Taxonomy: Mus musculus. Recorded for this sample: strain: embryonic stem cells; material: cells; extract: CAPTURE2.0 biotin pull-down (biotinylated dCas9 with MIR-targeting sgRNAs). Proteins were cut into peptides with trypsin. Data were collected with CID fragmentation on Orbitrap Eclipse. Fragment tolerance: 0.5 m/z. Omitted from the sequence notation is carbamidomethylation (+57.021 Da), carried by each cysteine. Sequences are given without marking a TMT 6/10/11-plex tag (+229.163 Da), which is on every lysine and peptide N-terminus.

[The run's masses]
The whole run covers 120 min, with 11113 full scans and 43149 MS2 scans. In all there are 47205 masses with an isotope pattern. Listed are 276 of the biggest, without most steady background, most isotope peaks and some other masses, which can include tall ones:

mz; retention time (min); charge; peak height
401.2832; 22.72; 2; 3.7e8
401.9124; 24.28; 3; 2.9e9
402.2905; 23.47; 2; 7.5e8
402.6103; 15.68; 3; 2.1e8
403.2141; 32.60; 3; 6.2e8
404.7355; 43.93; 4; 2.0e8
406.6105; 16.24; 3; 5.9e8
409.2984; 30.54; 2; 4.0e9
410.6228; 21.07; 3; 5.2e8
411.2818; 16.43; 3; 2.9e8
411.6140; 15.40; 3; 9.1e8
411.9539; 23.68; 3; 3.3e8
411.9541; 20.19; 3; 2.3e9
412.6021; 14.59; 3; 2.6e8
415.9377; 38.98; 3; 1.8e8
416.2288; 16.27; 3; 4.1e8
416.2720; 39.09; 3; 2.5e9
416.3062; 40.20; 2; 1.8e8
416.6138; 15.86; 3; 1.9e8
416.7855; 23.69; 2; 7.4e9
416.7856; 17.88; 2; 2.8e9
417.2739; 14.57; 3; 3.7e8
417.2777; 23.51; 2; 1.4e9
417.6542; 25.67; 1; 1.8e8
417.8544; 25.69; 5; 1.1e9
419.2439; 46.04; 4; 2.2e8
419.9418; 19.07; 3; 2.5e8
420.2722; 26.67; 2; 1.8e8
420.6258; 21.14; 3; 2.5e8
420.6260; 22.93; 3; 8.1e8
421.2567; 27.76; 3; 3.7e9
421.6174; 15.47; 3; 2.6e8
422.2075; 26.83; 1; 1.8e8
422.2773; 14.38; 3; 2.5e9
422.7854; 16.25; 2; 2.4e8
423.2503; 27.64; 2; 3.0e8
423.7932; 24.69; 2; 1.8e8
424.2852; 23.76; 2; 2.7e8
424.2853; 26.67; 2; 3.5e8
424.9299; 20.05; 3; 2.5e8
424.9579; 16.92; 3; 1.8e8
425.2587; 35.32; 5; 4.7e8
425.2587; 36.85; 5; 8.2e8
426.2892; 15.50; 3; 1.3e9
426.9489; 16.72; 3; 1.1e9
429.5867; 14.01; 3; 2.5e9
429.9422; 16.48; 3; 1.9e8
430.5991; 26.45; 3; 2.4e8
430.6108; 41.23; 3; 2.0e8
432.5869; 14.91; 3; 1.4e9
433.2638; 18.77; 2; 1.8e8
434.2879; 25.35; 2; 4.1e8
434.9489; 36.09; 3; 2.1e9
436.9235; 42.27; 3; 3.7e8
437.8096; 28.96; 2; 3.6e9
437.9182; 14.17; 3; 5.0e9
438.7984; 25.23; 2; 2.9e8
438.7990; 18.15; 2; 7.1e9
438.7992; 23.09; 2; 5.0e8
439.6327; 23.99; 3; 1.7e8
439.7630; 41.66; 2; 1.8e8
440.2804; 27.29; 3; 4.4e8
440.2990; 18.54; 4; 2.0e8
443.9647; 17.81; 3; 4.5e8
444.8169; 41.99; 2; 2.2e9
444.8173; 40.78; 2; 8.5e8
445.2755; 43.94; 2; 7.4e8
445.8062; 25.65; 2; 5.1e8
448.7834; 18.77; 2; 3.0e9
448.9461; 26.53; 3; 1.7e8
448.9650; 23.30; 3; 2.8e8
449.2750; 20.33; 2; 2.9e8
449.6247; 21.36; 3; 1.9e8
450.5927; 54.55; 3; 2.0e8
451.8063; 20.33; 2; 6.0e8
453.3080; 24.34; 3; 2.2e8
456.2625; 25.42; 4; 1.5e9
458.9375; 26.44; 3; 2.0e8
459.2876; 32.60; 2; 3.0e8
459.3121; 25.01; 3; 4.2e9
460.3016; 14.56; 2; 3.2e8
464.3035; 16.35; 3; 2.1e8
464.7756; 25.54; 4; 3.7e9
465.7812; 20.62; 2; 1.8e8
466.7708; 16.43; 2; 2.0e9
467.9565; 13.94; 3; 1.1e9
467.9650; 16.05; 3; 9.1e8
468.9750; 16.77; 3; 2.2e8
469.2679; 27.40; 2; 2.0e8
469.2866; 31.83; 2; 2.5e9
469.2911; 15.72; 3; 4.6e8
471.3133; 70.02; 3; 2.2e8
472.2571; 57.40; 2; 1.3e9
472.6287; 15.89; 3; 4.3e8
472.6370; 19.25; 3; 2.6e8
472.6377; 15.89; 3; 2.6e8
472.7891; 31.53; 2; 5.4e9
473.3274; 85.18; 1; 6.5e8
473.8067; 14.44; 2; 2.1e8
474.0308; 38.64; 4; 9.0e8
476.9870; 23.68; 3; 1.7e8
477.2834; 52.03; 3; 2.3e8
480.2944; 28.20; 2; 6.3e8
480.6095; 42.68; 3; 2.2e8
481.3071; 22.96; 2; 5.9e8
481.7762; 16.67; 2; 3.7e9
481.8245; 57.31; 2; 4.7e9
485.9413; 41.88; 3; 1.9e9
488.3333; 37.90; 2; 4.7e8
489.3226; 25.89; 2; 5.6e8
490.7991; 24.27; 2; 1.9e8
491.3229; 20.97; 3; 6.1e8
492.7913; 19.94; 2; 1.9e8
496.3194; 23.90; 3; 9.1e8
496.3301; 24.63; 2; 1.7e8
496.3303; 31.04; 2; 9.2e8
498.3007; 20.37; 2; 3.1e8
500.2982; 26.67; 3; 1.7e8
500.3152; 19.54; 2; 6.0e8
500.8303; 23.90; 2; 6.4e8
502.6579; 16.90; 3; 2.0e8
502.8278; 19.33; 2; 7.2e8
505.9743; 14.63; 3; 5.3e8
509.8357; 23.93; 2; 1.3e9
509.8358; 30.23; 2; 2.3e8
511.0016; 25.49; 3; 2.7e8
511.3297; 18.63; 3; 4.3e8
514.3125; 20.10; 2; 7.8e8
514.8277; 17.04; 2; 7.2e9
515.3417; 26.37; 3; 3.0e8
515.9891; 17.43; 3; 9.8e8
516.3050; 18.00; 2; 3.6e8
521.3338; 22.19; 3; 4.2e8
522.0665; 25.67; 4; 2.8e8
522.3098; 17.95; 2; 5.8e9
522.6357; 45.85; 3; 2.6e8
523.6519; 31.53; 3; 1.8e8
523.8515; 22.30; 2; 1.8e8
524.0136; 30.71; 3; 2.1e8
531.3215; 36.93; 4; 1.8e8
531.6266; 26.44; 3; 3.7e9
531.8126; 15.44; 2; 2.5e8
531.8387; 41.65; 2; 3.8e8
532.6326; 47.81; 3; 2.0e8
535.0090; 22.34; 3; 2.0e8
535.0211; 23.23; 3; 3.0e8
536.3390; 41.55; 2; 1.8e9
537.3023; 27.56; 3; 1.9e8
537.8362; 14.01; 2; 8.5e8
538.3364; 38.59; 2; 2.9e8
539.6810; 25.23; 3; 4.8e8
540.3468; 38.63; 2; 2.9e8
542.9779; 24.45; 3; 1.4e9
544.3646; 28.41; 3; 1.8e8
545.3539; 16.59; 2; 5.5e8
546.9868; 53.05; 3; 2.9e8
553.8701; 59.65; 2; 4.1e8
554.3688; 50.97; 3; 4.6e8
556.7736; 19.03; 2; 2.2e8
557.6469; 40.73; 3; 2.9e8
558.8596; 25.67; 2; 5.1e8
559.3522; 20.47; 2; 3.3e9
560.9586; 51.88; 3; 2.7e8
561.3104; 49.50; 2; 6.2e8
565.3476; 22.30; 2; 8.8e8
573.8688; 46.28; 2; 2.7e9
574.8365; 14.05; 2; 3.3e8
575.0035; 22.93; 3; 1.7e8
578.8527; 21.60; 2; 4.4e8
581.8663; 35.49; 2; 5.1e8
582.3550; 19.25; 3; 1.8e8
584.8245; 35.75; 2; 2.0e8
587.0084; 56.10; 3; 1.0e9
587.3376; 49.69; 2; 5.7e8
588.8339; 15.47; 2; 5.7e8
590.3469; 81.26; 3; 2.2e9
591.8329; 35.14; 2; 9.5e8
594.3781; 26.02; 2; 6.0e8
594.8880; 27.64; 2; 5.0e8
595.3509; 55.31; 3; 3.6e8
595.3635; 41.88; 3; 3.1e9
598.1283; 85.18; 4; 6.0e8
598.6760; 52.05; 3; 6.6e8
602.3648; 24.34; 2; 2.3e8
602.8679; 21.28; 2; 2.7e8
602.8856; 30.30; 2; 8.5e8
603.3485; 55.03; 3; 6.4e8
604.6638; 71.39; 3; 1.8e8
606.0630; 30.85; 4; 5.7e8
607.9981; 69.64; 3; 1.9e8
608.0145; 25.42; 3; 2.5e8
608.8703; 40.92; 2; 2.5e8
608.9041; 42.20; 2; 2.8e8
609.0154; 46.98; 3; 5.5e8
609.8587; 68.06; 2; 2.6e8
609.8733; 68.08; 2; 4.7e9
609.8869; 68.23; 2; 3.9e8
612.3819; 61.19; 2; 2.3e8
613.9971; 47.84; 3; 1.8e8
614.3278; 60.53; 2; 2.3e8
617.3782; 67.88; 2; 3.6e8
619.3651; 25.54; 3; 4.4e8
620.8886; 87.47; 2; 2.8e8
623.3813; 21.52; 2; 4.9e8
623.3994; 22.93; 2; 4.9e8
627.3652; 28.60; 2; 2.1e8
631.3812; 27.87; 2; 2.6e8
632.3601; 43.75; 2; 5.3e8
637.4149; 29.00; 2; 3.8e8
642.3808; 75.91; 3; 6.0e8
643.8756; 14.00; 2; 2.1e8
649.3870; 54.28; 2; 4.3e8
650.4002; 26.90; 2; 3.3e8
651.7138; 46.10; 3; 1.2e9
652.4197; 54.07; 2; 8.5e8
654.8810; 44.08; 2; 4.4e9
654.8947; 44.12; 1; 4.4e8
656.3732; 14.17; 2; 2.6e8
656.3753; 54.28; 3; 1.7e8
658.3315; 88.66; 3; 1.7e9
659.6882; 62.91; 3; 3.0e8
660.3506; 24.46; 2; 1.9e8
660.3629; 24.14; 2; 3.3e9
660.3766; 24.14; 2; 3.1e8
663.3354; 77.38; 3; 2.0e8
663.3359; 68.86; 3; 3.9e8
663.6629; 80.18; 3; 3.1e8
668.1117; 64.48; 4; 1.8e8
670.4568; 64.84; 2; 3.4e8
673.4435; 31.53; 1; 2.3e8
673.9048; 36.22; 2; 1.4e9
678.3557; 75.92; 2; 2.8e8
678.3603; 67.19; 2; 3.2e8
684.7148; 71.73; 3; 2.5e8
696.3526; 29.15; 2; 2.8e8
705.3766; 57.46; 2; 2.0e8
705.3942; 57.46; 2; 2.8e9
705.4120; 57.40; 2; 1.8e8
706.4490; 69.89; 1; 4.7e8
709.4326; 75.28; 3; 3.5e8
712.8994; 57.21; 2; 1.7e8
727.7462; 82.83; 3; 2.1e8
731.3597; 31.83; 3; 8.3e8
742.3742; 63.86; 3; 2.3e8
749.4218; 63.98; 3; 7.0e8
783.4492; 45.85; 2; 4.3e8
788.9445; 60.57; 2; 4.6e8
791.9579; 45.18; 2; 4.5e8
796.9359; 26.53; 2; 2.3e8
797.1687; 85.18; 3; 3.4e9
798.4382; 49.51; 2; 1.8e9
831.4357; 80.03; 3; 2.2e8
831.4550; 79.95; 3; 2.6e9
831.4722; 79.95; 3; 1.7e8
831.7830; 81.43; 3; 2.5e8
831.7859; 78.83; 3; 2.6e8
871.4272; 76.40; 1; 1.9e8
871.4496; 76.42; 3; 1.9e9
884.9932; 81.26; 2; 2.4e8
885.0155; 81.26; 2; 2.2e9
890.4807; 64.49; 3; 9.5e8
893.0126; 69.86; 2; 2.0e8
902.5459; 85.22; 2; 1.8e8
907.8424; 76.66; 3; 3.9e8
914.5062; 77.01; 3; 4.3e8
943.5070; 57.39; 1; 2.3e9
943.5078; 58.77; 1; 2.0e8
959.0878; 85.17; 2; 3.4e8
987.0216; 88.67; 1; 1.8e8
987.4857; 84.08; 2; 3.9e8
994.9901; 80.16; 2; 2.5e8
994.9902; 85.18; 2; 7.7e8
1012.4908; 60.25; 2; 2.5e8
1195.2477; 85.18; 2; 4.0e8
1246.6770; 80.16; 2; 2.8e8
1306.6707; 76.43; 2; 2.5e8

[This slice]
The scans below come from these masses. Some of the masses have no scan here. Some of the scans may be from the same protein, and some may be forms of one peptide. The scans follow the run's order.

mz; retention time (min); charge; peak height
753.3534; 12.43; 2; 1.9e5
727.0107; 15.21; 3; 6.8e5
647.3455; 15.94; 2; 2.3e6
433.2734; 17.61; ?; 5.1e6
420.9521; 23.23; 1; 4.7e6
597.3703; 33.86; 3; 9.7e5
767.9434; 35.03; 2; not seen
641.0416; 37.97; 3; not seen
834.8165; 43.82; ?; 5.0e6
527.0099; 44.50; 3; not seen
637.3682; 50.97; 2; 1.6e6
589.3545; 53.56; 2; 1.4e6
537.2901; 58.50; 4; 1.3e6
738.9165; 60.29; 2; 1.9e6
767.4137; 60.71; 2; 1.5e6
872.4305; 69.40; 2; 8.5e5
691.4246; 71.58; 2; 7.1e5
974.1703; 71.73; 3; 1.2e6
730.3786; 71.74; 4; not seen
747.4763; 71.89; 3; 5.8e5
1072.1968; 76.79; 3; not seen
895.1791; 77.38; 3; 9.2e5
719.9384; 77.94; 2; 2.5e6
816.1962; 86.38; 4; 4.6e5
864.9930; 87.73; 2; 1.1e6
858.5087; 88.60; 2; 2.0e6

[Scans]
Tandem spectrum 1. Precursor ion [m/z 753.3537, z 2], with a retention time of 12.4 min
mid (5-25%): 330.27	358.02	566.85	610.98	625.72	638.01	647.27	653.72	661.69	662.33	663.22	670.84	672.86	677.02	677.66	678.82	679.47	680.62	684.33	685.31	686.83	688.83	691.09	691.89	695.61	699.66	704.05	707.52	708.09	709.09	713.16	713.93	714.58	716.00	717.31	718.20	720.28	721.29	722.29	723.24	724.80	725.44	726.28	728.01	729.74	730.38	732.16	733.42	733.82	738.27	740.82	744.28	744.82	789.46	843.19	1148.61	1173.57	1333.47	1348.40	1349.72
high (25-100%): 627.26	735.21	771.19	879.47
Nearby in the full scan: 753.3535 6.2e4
Fragment annotation:
663.22: y7
879.47: y9 +SE
1148.61: y12 +GPD
627.26: b4
714.58: b5 +S
843.19: b6 +E
1173.57: b10
330.27: a1
744.28: p-18^2
Assignment: QGPDSESGGEASR
Match probability: 90%

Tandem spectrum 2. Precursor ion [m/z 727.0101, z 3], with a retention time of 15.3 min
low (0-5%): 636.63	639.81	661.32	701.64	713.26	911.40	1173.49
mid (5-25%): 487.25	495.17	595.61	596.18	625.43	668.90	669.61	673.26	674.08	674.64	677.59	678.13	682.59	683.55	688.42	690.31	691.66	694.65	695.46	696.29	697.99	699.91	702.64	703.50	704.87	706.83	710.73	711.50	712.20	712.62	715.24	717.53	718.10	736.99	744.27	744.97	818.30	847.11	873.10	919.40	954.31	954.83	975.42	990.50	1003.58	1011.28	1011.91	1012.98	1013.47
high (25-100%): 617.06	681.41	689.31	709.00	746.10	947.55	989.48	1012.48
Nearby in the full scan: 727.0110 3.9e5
Fragment annotation:
989.48: y8
495.17: y8^2
617.06: y10^2 +SR
681.41: y11^2 +E
746.10: y12^2 +E
847.11: y14^2 +SD
911.40: y15^2 +E
487.25: b2 +QE
689.31: b4 +SD
818.30: b5 +E
947.55: b6 +E
596.18: b8^2 +SR
873.10: b13^2
954.31: b14^2 +Y
690.31: b4 13C
990.50: y8 13C
Assignment: QESDEESRPQNTNYPR
Match probability: 99%

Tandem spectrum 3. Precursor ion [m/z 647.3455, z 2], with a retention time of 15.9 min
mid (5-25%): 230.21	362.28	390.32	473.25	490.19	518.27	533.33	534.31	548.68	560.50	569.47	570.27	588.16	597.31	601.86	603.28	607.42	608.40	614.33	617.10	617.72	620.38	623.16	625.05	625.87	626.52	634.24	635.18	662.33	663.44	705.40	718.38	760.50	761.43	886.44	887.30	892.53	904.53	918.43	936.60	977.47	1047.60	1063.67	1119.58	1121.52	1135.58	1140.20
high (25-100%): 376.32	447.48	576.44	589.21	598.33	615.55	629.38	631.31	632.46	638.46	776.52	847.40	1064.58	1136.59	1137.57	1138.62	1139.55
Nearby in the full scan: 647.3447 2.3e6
Fragment annotation:
376.32: y1 +K
447.48: y2 +A
576.44: y3 +E
705.40: y4 +E
776.52: y5 +A
904.53: y6 +Q
390.32: b1 +C
518.27: b2 +Q
589.21: b3 +A
718.38: b4 +E
847.40: b5 +E
918.43: b6 +A
886.44: y6-18
362.28: a1
490.19: a2
638.46: p-18^2
Assignment: CQAEEAK
Match probability: 99%

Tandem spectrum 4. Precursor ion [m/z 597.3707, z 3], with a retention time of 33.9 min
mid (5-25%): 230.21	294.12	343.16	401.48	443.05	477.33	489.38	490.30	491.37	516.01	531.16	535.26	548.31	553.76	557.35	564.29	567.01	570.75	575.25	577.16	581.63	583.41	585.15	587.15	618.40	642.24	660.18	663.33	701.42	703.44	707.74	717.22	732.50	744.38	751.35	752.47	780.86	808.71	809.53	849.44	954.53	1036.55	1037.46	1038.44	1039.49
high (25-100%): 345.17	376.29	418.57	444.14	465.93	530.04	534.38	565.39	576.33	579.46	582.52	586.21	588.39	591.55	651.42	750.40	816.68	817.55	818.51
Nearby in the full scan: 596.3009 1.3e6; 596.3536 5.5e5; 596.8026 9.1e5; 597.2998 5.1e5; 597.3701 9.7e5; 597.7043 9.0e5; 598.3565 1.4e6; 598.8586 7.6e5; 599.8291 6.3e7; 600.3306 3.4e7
Fragment annotation:
376.29: y1 +K
489.38: y2 +L
618.40: y3 +E
732.50: y4 +N
401.48: b3^2 +KIT
465.93: b4^2 +E
530.04: b5^2 +Q
651.42: b7^2 +NE
591.55: p-18^3
490.30: y2 13C
Assignment: KITEQNELK
Match probability: 99%

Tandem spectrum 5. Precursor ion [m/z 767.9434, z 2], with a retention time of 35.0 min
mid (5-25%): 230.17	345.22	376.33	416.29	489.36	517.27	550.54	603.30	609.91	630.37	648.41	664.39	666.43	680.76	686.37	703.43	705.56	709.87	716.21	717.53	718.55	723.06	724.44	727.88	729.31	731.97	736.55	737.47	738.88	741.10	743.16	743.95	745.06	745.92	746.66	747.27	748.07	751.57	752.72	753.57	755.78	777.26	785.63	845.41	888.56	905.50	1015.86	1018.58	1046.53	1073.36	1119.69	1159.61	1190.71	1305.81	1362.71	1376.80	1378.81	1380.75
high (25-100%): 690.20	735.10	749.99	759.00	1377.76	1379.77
Fragment annotation:
376.33: y1 +K
489.36: y2 +L
603.30: y3 +N
905.50: y6 +QSS
1018.58: y7 +L
1119.69: y8 +T
1190.71: y9 +A
345.22: b1 +D
416.29: b2 +A
517.27: b3 +T
630.37: b4 +L
845.41: b6 +QS
1046.53: b8 +SN
1159.61: b9 +L
888.56: y6-17
759.00: p-18^2
Assignment: DATLQSSNLK
Match probability: 99%

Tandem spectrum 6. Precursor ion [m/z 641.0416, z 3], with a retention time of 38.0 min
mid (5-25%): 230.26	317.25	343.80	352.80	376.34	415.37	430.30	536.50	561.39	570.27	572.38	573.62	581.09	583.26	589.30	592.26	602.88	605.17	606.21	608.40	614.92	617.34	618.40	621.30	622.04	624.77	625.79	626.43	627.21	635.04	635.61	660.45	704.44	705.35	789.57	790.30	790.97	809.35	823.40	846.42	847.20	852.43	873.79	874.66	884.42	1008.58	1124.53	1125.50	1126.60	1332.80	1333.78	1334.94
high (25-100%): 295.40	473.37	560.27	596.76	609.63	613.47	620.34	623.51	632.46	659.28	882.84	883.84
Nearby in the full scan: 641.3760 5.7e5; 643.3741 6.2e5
Fragment annotation: -
Assignment: no peptide assigned

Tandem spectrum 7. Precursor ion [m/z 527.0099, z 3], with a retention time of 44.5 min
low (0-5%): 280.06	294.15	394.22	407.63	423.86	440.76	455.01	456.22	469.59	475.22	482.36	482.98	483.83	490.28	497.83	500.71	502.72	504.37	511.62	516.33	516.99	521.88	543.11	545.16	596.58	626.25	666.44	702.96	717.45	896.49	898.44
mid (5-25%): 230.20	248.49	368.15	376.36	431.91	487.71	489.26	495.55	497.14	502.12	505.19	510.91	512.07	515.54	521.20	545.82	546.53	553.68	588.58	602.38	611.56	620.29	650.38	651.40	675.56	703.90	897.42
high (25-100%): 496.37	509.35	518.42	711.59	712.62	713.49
Fragment annotation:
376.36: y1 +K
489.26: y2 +I
588.58: y3 +V
431.91: b3^2 +KFQ
496.37: b4^2 +E
545.82: b5^2 +V
602.38: b6^2 +I
521.20: p-18^3
490.28: y2 13C
Assignment: KFQEVIK
Match probability: 99%

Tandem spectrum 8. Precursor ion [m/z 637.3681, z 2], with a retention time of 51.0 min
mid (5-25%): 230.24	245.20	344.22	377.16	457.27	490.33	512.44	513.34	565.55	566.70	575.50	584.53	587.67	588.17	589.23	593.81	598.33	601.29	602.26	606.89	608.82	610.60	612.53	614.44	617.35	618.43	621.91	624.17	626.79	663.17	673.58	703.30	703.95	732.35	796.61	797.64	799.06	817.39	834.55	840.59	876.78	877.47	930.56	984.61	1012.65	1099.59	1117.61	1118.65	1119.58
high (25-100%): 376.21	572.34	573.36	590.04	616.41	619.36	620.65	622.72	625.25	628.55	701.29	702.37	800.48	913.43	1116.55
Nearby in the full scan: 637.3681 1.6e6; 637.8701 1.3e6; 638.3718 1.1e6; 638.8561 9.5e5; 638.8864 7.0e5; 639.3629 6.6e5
Fragment annotation:
573.36: y5
702.37: y6 +E
817.39: y7 +D
930.56: y8 +L
344.22: b1 +N
457.27: b2 +L
572.34: b3 +D
701.29: b4 +E
800.48: b5 +V
913.43: b6 +L
1012.65: b7 +V
1099.59: b8 +S
984.61: a7
628.55: p-18^2
703.30: y6 13C
Assignment: NLDEVLVSR
Match probability: 99%

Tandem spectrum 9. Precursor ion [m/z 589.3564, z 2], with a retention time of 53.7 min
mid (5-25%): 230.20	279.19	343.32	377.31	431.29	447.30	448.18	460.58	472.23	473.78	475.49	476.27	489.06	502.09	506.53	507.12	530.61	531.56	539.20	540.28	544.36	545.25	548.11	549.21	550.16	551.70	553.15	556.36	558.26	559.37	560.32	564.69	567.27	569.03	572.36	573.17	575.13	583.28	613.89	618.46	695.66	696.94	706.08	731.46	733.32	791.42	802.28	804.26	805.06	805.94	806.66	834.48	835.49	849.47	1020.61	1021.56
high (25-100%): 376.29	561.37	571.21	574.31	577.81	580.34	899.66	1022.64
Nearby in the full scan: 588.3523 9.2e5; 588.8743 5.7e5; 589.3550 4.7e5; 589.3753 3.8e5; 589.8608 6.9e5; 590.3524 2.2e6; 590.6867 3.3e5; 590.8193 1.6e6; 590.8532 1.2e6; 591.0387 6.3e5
Fragment annotation: -
Assignment: unidentified

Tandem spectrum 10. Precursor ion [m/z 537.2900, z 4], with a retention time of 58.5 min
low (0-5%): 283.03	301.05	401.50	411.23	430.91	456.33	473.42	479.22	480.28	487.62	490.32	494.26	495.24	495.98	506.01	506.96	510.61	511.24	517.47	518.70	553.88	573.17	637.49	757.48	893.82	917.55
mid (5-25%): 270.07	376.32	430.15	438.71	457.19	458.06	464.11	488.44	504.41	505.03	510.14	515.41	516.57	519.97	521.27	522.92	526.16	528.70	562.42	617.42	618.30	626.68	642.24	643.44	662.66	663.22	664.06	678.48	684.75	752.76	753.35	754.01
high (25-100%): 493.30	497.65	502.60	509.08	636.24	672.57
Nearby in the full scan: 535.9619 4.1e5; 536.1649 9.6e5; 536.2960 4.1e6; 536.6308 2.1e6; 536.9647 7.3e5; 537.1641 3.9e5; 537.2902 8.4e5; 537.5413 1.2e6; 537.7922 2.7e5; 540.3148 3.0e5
Fragment annotation:
270.07: y2 +HN
430.15: y3 +C
642.24: y5 +VL
617.42: y10^2
464.11: y11^3 +R
757.48: b5
562.42: b8^2 +RPL
636.24: b9^2 +F
684.75: b10^2 +P
502.60: y12^3 or b11^3
526.16: y13^3 or y4-17
626.68: b14^3 or b9-18^2
Assignment: EVLADRPLFPHVLCHN
Match probability: 99%

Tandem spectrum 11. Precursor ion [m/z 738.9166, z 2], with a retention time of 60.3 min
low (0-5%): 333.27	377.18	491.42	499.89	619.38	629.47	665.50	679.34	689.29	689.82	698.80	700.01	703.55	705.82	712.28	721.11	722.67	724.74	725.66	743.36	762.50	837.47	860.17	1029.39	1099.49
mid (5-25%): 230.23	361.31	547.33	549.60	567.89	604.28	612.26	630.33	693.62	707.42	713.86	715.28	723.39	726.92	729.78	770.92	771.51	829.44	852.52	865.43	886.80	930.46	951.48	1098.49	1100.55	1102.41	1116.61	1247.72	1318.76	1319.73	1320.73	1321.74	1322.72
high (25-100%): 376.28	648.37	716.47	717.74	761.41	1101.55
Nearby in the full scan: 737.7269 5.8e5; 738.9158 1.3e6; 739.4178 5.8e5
Fragment annotation:
376.28: y1 +K
491.42: y2 +D
619.38: y3 +Q
716.47: y4 +P
829.44: y5 +L
930.46: y6 +T
1116.61: y7 +W
361.31: b1 +M
547.33: b2 +W
648.37: b3 +T
761.41: b4 +L
1101.55: b7 +PQD
630.33: b3-18
743.36: b4-18
333.27: a1
729.78: p-18^2
377.18: y1 13C
762.50: b4 13C
1102.41: b7 13C
Assignment: MWTLPQDK
Match probability: 99%

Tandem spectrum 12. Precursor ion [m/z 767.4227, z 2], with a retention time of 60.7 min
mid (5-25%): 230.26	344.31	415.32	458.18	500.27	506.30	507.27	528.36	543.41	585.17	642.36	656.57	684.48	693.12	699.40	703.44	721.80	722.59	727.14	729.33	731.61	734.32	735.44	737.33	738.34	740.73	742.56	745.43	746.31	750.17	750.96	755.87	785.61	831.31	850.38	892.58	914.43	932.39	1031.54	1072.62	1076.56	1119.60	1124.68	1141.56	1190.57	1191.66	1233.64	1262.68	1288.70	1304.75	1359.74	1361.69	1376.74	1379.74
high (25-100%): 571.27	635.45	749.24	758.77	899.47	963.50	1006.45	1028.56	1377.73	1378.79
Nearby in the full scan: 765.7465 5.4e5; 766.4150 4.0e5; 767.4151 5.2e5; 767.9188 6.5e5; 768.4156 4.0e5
Fragment annotation:
703.44: y6
850.38: y7 +F
1006.45: y9 +GV
1119.60: y10 +L
1233.64: y11 +N
415.32: b2 +AN
528.36: b3 +L
684.48: b5 +GV
831.31: b6 +F
1031.54: b8 +TV
1262.68: b10 +CA
1359.74: b11 +P
914.43: b7-18
500.27: a3
656.57: a5
585.17: b4 or y5-17
758.77: p-18^2
Assignment: ANLGVFTVCAPR
Match probability: 99%

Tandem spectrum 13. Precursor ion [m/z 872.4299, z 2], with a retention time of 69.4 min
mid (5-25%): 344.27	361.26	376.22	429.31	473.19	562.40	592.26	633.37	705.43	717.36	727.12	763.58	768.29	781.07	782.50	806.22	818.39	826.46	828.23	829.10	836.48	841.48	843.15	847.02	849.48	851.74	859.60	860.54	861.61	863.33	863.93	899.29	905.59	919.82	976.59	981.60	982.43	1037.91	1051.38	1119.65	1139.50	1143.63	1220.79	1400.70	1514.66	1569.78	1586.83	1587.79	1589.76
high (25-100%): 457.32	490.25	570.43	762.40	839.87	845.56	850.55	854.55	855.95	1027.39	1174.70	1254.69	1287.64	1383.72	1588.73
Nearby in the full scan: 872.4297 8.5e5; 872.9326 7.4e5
Fragment annotation:
361.26: y3 +GER
490.25: y4 +E
768.29: y6 +YD
899.29: y7 +M
1027.39: y8 +Q
1174.70: y9 +F
1287.64: y10 +I
1400.70: y11 +L
344.27: b1 +N
457.32: b2 +L
570.43: b3 +I
717.36: b4 +F
845.56: b5 +Q
976.59: b6 +M
1139.50: b7 +Y
1254.69: b8 +D
1383.72: b9 +E
1569.78: b11 +GE
473.19: y4-17
429.31: a2
863.33: p-18^2
Assignment: NLIFQMYDEGER
Match probability: 99%

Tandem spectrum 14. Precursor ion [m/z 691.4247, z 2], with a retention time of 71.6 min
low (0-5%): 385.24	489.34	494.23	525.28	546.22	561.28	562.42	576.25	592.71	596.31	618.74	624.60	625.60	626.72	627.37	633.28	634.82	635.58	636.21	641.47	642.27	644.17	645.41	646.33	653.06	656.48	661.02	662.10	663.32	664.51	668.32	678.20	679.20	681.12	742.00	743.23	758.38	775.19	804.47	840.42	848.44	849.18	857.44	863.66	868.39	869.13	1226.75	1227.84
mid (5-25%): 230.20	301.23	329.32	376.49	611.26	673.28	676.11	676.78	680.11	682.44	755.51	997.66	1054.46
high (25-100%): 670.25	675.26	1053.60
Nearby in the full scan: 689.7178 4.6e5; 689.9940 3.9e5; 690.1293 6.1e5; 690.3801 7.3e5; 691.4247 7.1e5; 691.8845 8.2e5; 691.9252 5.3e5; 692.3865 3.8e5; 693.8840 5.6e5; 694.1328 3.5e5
Fragment annotation:
385.24: y3 +PIR
627.37: y5 +LE
758.38: y6 +M
857.44: y7 +V
1053.60: y9 +PV
329.32: b1 +V
525.28: b3 +PV
624.60: b4 +V
755.51: b5 +M
997.66: b7 +LE
301.23: a1
682.44: p-18^2
1054.46: y9 13C
Assignment: VPVVMLEPIR
Match probability: 99%

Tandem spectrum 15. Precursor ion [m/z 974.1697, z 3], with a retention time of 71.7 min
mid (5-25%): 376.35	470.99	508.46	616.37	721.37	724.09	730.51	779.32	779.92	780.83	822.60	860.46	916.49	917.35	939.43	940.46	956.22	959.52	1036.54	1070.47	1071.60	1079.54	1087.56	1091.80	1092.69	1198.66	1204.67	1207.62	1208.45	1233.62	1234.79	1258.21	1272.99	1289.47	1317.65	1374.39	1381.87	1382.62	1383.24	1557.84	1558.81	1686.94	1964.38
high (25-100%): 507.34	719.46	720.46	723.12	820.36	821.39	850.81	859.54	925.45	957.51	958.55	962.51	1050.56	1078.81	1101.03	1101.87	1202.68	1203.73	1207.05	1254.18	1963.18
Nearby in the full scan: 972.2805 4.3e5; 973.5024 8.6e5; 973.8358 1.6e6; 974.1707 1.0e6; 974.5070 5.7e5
Fragment annotation:
376.35: y1 +K
507.34: y2 +M
719.46: y4 +PD
820.36: y5 +T
957.51: y6 +H
1233.62: y8 +YL
1289.47: y20^2
616.37: b4
730.51: b5 +N
1087.56: b8 +EDL
1202.68: b9 +D
1317.65: b10 +N(+0.98)
723.12: b11^2 +Q
1558.81: b12 +L
779.92: b12^2
1686.94: b13 +Q
925.45: b14^2 +Y
1050.56: b16^2 +LH
1101.03: b17^2 +T
1207.05: b19^2 +PD
1272.99: b20^2 +M
859.54: b6 or y12^2
508.46: y2 13C
720.46: y4 13C
1203.73: b9 13C
Assignment: LSSVNEDLDN(+0.98)QLQYLHTPDMK picked at isotope +1
Match probability: 60%
Runners-up: LSSVN(+0.98)EDLDNQLQYLHTPDMK picked at isotope +1 - 10%; LSSVNEDLDNQ(+0.98)LQYLHTPDMK picked at isotope +1 - 10%

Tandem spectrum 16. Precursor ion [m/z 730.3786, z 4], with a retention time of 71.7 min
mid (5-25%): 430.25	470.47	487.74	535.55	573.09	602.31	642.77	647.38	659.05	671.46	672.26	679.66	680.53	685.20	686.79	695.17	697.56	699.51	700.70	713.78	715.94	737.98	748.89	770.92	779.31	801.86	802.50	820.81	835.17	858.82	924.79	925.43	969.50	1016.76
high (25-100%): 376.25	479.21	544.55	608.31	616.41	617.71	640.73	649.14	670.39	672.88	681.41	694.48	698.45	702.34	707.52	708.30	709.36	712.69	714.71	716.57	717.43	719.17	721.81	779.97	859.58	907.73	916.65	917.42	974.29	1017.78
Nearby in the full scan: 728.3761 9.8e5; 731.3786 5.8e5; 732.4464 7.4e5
Fragment annotation:
376.25: y1 +K
719.17: y4 +PDM
737.98: y10^2
916.65: y13^2 +DNQ
430.25: b2 +LS
616.41: b4 +SV
974.29: b7 +NED
659.05: b10^2 +LDN
779.31: b12^2 +QL
Assignment: LSSVNEDLDNQLQYLHTPDMK
Match probability: 99%

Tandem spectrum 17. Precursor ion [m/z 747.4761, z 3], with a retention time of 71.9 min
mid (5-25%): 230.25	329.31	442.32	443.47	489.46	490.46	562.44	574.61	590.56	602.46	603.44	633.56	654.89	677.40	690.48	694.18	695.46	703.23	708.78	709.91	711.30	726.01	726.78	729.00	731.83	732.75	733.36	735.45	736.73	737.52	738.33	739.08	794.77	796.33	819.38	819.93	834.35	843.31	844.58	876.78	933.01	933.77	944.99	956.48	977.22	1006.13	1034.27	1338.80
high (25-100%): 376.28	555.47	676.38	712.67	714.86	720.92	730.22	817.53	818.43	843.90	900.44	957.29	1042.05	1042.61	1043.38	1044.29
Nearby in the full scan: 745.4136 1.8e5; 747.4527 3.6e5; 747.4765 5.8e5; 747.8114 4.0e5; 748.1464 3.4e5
Fragment annotation:
376.28: y1 +K
489.46: y2 +L
602.46: y3 +I
730.22: y4 +Q
817.53: y5 +S
709.91: y8^2 +KED
843.90: y11^2 +PGL
900.44: y12^2 +L
956.48: y13^2 +I
329.31: b1 +V
442.32: b2 +I
555.47: b3 +L
590.56: b7^2
654.89: b8^2 +E
712.67: b9^2 +D
819.93: b11^2 +SQ
876.78: b12^2 +I
933.01: b13^2 +L
Assignment: VILPGLKEDSQILK
Match probability: 99%

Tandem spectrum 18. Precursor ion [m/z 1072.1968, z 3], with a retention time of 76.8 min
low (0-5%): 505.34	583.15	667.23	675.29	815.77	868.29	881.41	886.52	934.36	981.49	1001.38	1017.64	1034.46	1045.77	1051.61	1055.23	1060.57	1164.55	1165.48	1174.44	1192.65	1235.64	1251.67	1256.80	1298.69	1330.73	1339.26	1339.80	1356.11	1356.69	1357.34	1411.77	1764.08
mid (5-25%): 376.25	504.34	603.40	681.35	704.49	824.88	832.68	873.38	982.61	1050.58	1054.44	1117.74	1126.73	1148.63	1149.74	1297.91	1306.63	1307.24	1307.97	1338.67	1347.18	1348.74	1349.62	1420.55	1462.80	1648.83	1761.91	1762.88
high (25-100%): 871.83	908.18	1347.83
Fragment annotation:
376.25: y1 +K
504.34: y2 +Q
603.40: y3 +V
704.49: y4 +T
832.68: y5 +Q
1050.58: y7 +SM
1251.67: y9 +SN
1338.67: y10 +S
886.52: b6
1148.63: b8 +DF
1235.64: b9 +S
1462.80: b11 +LN
1648.83: b13 +DA
824.88: b13^2
1761.91: b14 +L
881.41: b14^2
982.61: b16^2 +DS
1126.73: b19^2 +SNS
1356.11: b23^2
1420.55: b24^2 +Q
981.49: y16-18^2
1330.73: b10-18
1117.74: b19-18^2
1347.18: b23-18^2
1306.63: b22^2 or y22-18^2
505.34: y2 13C
1051.61: y7 13C
1149.74: b8 13C
1762.88: b14 13C
Assignment: LLEDGEDFSLNDALDSSNSMQTVQK
Match probability: 99%

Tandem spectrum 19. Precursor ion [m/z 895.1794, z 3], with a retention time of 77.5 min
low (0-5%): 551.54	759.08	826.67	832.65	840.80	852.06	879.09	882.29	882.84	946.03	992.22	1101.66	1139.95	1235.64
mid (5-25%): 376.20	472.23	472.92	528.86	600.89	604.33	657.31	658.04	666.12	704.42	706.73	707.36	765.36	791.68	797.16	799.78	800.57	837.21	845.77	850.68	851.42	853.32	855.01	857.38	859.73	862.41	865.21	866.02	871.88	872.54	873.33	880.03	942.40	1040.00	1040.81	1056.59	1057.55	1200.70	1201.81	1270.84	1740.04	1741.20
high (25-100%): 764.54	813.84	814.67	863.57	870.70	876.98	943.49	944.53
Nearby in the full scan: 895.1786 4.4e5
Fragment annotation:
376.20: y1 +K
604.33: y3 +PM
943.49: y6 +PNQ
472.23: y6^2
1056.59: y7 +L
528.86: y7^2
1270.84: y9 +DV
791.68: y12^2 +VIV
1101.66: b8
1200.70: b9 +V
600.89: b9^2
657.31: b10^2 +I
707.36: b11^2 +V
764.54: b12^2 +D
813.84: b13^2 +V
1740.04: b14 +L
870.70: b14^2
1040.00: b17^2 +PNQ
944.53: y6 13C
1057.55: y7 13C
1201.81: b9 13C
1741.20: b14 13C
Assignment: TNILSSQQVIVDVLPNQPMK picked at isotope +1
Match probability: 90%

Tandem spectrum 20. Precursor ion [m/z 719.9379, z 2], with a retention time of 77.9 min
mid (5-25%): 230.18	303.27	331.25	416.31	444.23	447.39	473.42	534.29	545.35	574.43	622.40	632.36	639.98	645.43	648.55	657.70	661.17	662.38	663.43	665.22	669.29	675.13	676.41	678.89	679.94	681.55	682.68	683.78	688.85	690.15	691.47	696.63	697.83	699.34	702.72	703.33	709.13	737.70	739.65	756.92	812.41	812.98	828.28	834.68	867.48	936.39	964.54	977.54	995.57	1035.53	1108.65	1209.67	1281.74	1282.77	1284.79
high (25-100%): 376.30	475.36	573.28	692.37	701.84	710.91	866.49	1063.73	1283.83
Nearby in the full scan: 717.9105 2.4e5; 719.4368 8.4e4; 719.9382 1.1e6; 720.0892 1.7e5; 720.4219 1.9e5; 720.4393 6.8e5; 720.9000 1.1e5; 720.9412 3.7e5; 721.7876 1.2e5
Fragment annotation:
376.30: y1 +K
475.36: y2 +V
622.40: y3 +F
866.49: y5 +FP
995.57: y6 +E
1108.65: y7 +L
331.25: b1 +T
444.23: b2 +L
573.28: b3 +E
964.54: b6 +FPF
1063.73: b7 +V
977.54: y6-18
303.27: a1
416.31: a2
545.35: a3
692.37: a4
1035.53: a7
710.91: p-18^2
574.43: b3 13C
867.48: y5 13C
Assignment: TLEFPFVK
Match probability: 98%

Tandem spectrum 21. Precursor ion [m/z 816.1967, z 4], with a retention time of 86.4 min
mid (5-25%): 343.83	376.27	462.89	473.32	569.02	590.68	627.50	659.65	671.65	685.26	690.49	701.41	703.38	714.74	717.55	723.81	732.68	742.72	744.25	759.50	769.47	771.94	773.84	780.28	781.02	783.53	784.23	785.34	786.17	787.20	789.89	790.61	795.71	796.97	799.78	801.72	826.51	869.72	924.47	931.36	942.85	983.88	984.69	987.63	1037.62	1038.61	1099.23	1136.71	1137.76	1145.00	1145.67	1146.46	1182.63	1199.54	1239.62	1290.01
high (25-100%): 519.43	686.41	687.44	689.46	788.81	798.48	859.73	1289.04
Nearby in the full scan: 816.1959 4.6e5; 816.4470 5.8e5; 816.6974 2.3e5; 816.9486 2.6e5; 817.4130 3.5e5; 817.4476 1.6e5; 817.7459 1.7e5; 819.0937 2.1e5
Fragment annotation:
376.27: y1 +K
686.41: y4 +PNV
343.83: y4^2
942.85: y14^2
924.47: b6
462.89: b6^2
1037.62: b7 +I
519.43: b7^2
1136.71: b8 +V
569.02: b8^2
689.46: b10^2 +QL
769.47: b11^2 +C
983.88: b14^2 +DQW
1182.63: b18^2
1239.62: b19^2 +L
1289.04: b20^2 +V
687.44: y4 13C
1038.61: b7 13C
1137.76: b8 13C
Assignment: QLENPLIVQLCDQWDNPALVPNVK
Match probability: 90%

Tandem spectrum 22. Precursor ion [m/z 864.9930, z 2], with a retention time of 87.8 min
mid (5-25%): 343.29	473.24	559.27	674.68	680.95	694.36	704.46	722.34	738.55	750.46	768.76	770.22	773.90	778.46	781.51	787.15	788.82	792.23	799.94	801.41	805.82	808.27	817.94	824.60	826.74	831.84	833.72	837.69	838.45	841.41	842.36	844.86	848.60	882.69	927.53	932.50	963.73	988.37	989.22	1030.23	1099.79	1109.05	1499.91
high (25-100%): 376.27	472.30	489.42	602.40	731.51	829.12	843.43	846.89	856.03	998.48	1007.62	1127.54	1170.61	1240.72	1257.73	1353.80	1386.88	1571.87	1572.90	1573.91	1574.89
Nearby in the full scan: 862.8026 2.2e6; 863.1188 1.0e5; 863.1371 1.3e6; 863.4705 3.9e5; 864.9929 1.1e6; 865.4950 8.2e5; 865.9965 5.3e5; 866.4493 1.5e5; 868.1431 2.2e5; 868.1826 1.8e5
Fragment annotation:
376.27: y1 +K
489.42: y2 +L
602.40: y3 +L
731.51: y4 +E
1007.62: y6 +FE
1170.61: y7 +Y
1257.73: y8 +S
1386.88: y9 +E
343.29: b1 +L
472.30: b2 +E
559.27: b3 +S
722.34: b4 +Y
998.48: b6 +FE
1127.54: b7 +E
1240.72: b8 +L
1353.80: b9 +L
704.46: b4-18
694.36: a4
856.03: p-18^2
473.24: b2 13C
Assignment: LESYFEELLK
Match probability: 99%

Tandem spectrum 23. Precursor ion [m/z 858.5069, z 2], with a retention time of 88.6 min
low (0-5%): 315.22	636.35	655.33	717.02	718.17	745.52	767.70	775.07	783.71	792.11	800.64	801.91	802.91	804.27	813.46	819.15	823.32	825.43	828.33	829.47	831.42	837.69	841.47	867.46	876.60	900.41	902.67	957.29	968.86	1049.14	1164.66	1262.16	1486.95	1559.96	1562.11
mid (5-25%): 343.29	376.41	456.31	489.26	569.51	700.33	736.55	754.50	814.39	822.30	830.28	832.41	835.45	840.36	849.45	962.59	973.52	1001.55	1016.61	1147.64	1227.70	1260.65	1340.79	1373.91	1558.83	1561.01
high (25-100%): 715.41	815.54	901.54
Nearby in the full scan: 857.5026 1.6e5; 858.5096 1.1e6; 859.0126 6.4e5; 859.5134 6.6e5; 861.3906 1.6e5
Fragment annotation:
376.41: y1 +K
489.26: y2 +L
715.41: y4 +PE
901.54: y5 +W
1016.61: y6 +D
1147.64: y7 +M
1260.65: y8 +L
1373.91: y9 +L
343.29: b1 +L
456.31: b2 +L
569.51: b3 +L
700.33: b4 +M
815.54: b5 +D
1001.55: b6 +W
1227.70: b8 +PE
1340.79: b9 +L
315.22: a1
973.52: a6
902.67: y5 13C
Assignment: LLLMDWPELK
Match probability: 99%

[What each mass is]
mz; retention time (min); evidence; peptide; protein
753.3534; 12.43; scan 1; QGPDSESGGEASR; Trim24
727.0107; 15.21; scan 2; QESDEESRPQNTNYPR; Trim24
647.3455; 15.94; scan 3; CQAEEAK; Smchd1
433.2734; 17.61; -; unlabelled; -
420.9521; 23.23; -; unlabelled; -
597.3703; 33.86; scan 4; KITEQNELK; Smchd1
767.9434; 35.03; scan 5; DATLQSSNLK; Zfp600
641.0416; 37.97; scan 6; unlabelled; -
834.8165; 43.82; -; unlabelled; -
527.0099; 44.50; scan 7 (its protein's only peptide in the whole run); KFQEVIK; Phf11 (rests on one peptide)
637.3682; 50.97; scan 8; NLDEVLVSR; Zfp600
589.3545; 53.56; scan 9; unlabelled; -
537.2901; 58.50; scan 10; EVLADRPLFPHVLCHN; Hnrnpu
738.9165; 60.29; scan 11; MWTLPQDK; Pak1ip1
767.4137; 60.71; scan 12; ANLGVFTVCAPR; Smchd1
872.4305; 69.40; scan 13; NLIFQMYDEGER; Smchd1
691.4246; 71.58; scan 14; VPVVMLEPIR; Trim24
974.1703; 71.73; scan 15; LSSVNEDLDN(+0.98)QLQYLHTPDMK picked at isotope +1 (uncertain); Smchd1, if the peptide is right
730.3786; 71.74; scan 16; LSSVNEDLDNQLQYLHTPDMK; Smchd1
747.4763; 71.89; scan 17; VILPGLKEDSQILK; Smchd1
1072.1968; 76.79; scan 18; LLEDGEDFSLNDALDSSNSMQTVQK; Krt18 (or a close relative)
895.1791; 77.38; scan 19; TNILSSQQVIVDVLPNQPMK picked at isotope +1; Smchd1
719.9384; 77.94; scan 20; TLEFPFVK; Smchd1
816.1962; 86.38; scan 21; QLENPLIVQLCDQWDNPALVPNVK; Smchd1
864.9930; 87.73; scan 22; LESYFEELLK; Trim24
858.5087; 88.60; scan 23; LLLMDWPELK; Smchd1

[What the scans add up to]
- Scans 1, 2, 14 and 22: 4 peptides of Transcription intermediary factor 1-alpha (Trim24, Q64127). These scans cover residues 33-45, 713-722, 743-758 and 994-1003 of its 1051 residues.
- Scans 3, 4, 12, 13, 16, 17, 19, 20, 21 and 23: 10 peptides of Structural maintenance of chromosomes flexible hinge domain-containing protein 1 (Smchd1, Q6P5D8). These scans cover residues 906-919, 1069-1080, 1258-1267, 1277-1300, 1326-1337, 1472-1491, 1561-1568, 1657-1663, 1696-1704 and 1920-1940 of its 2007 residues. Scan 15 may belong here too.
- Scans 5 and 8: 2 peptides of Zinc finger protein 600 (Zfp600, A2A7V0). These scans cover residues 125-134 and 178-186 of its 737 residues.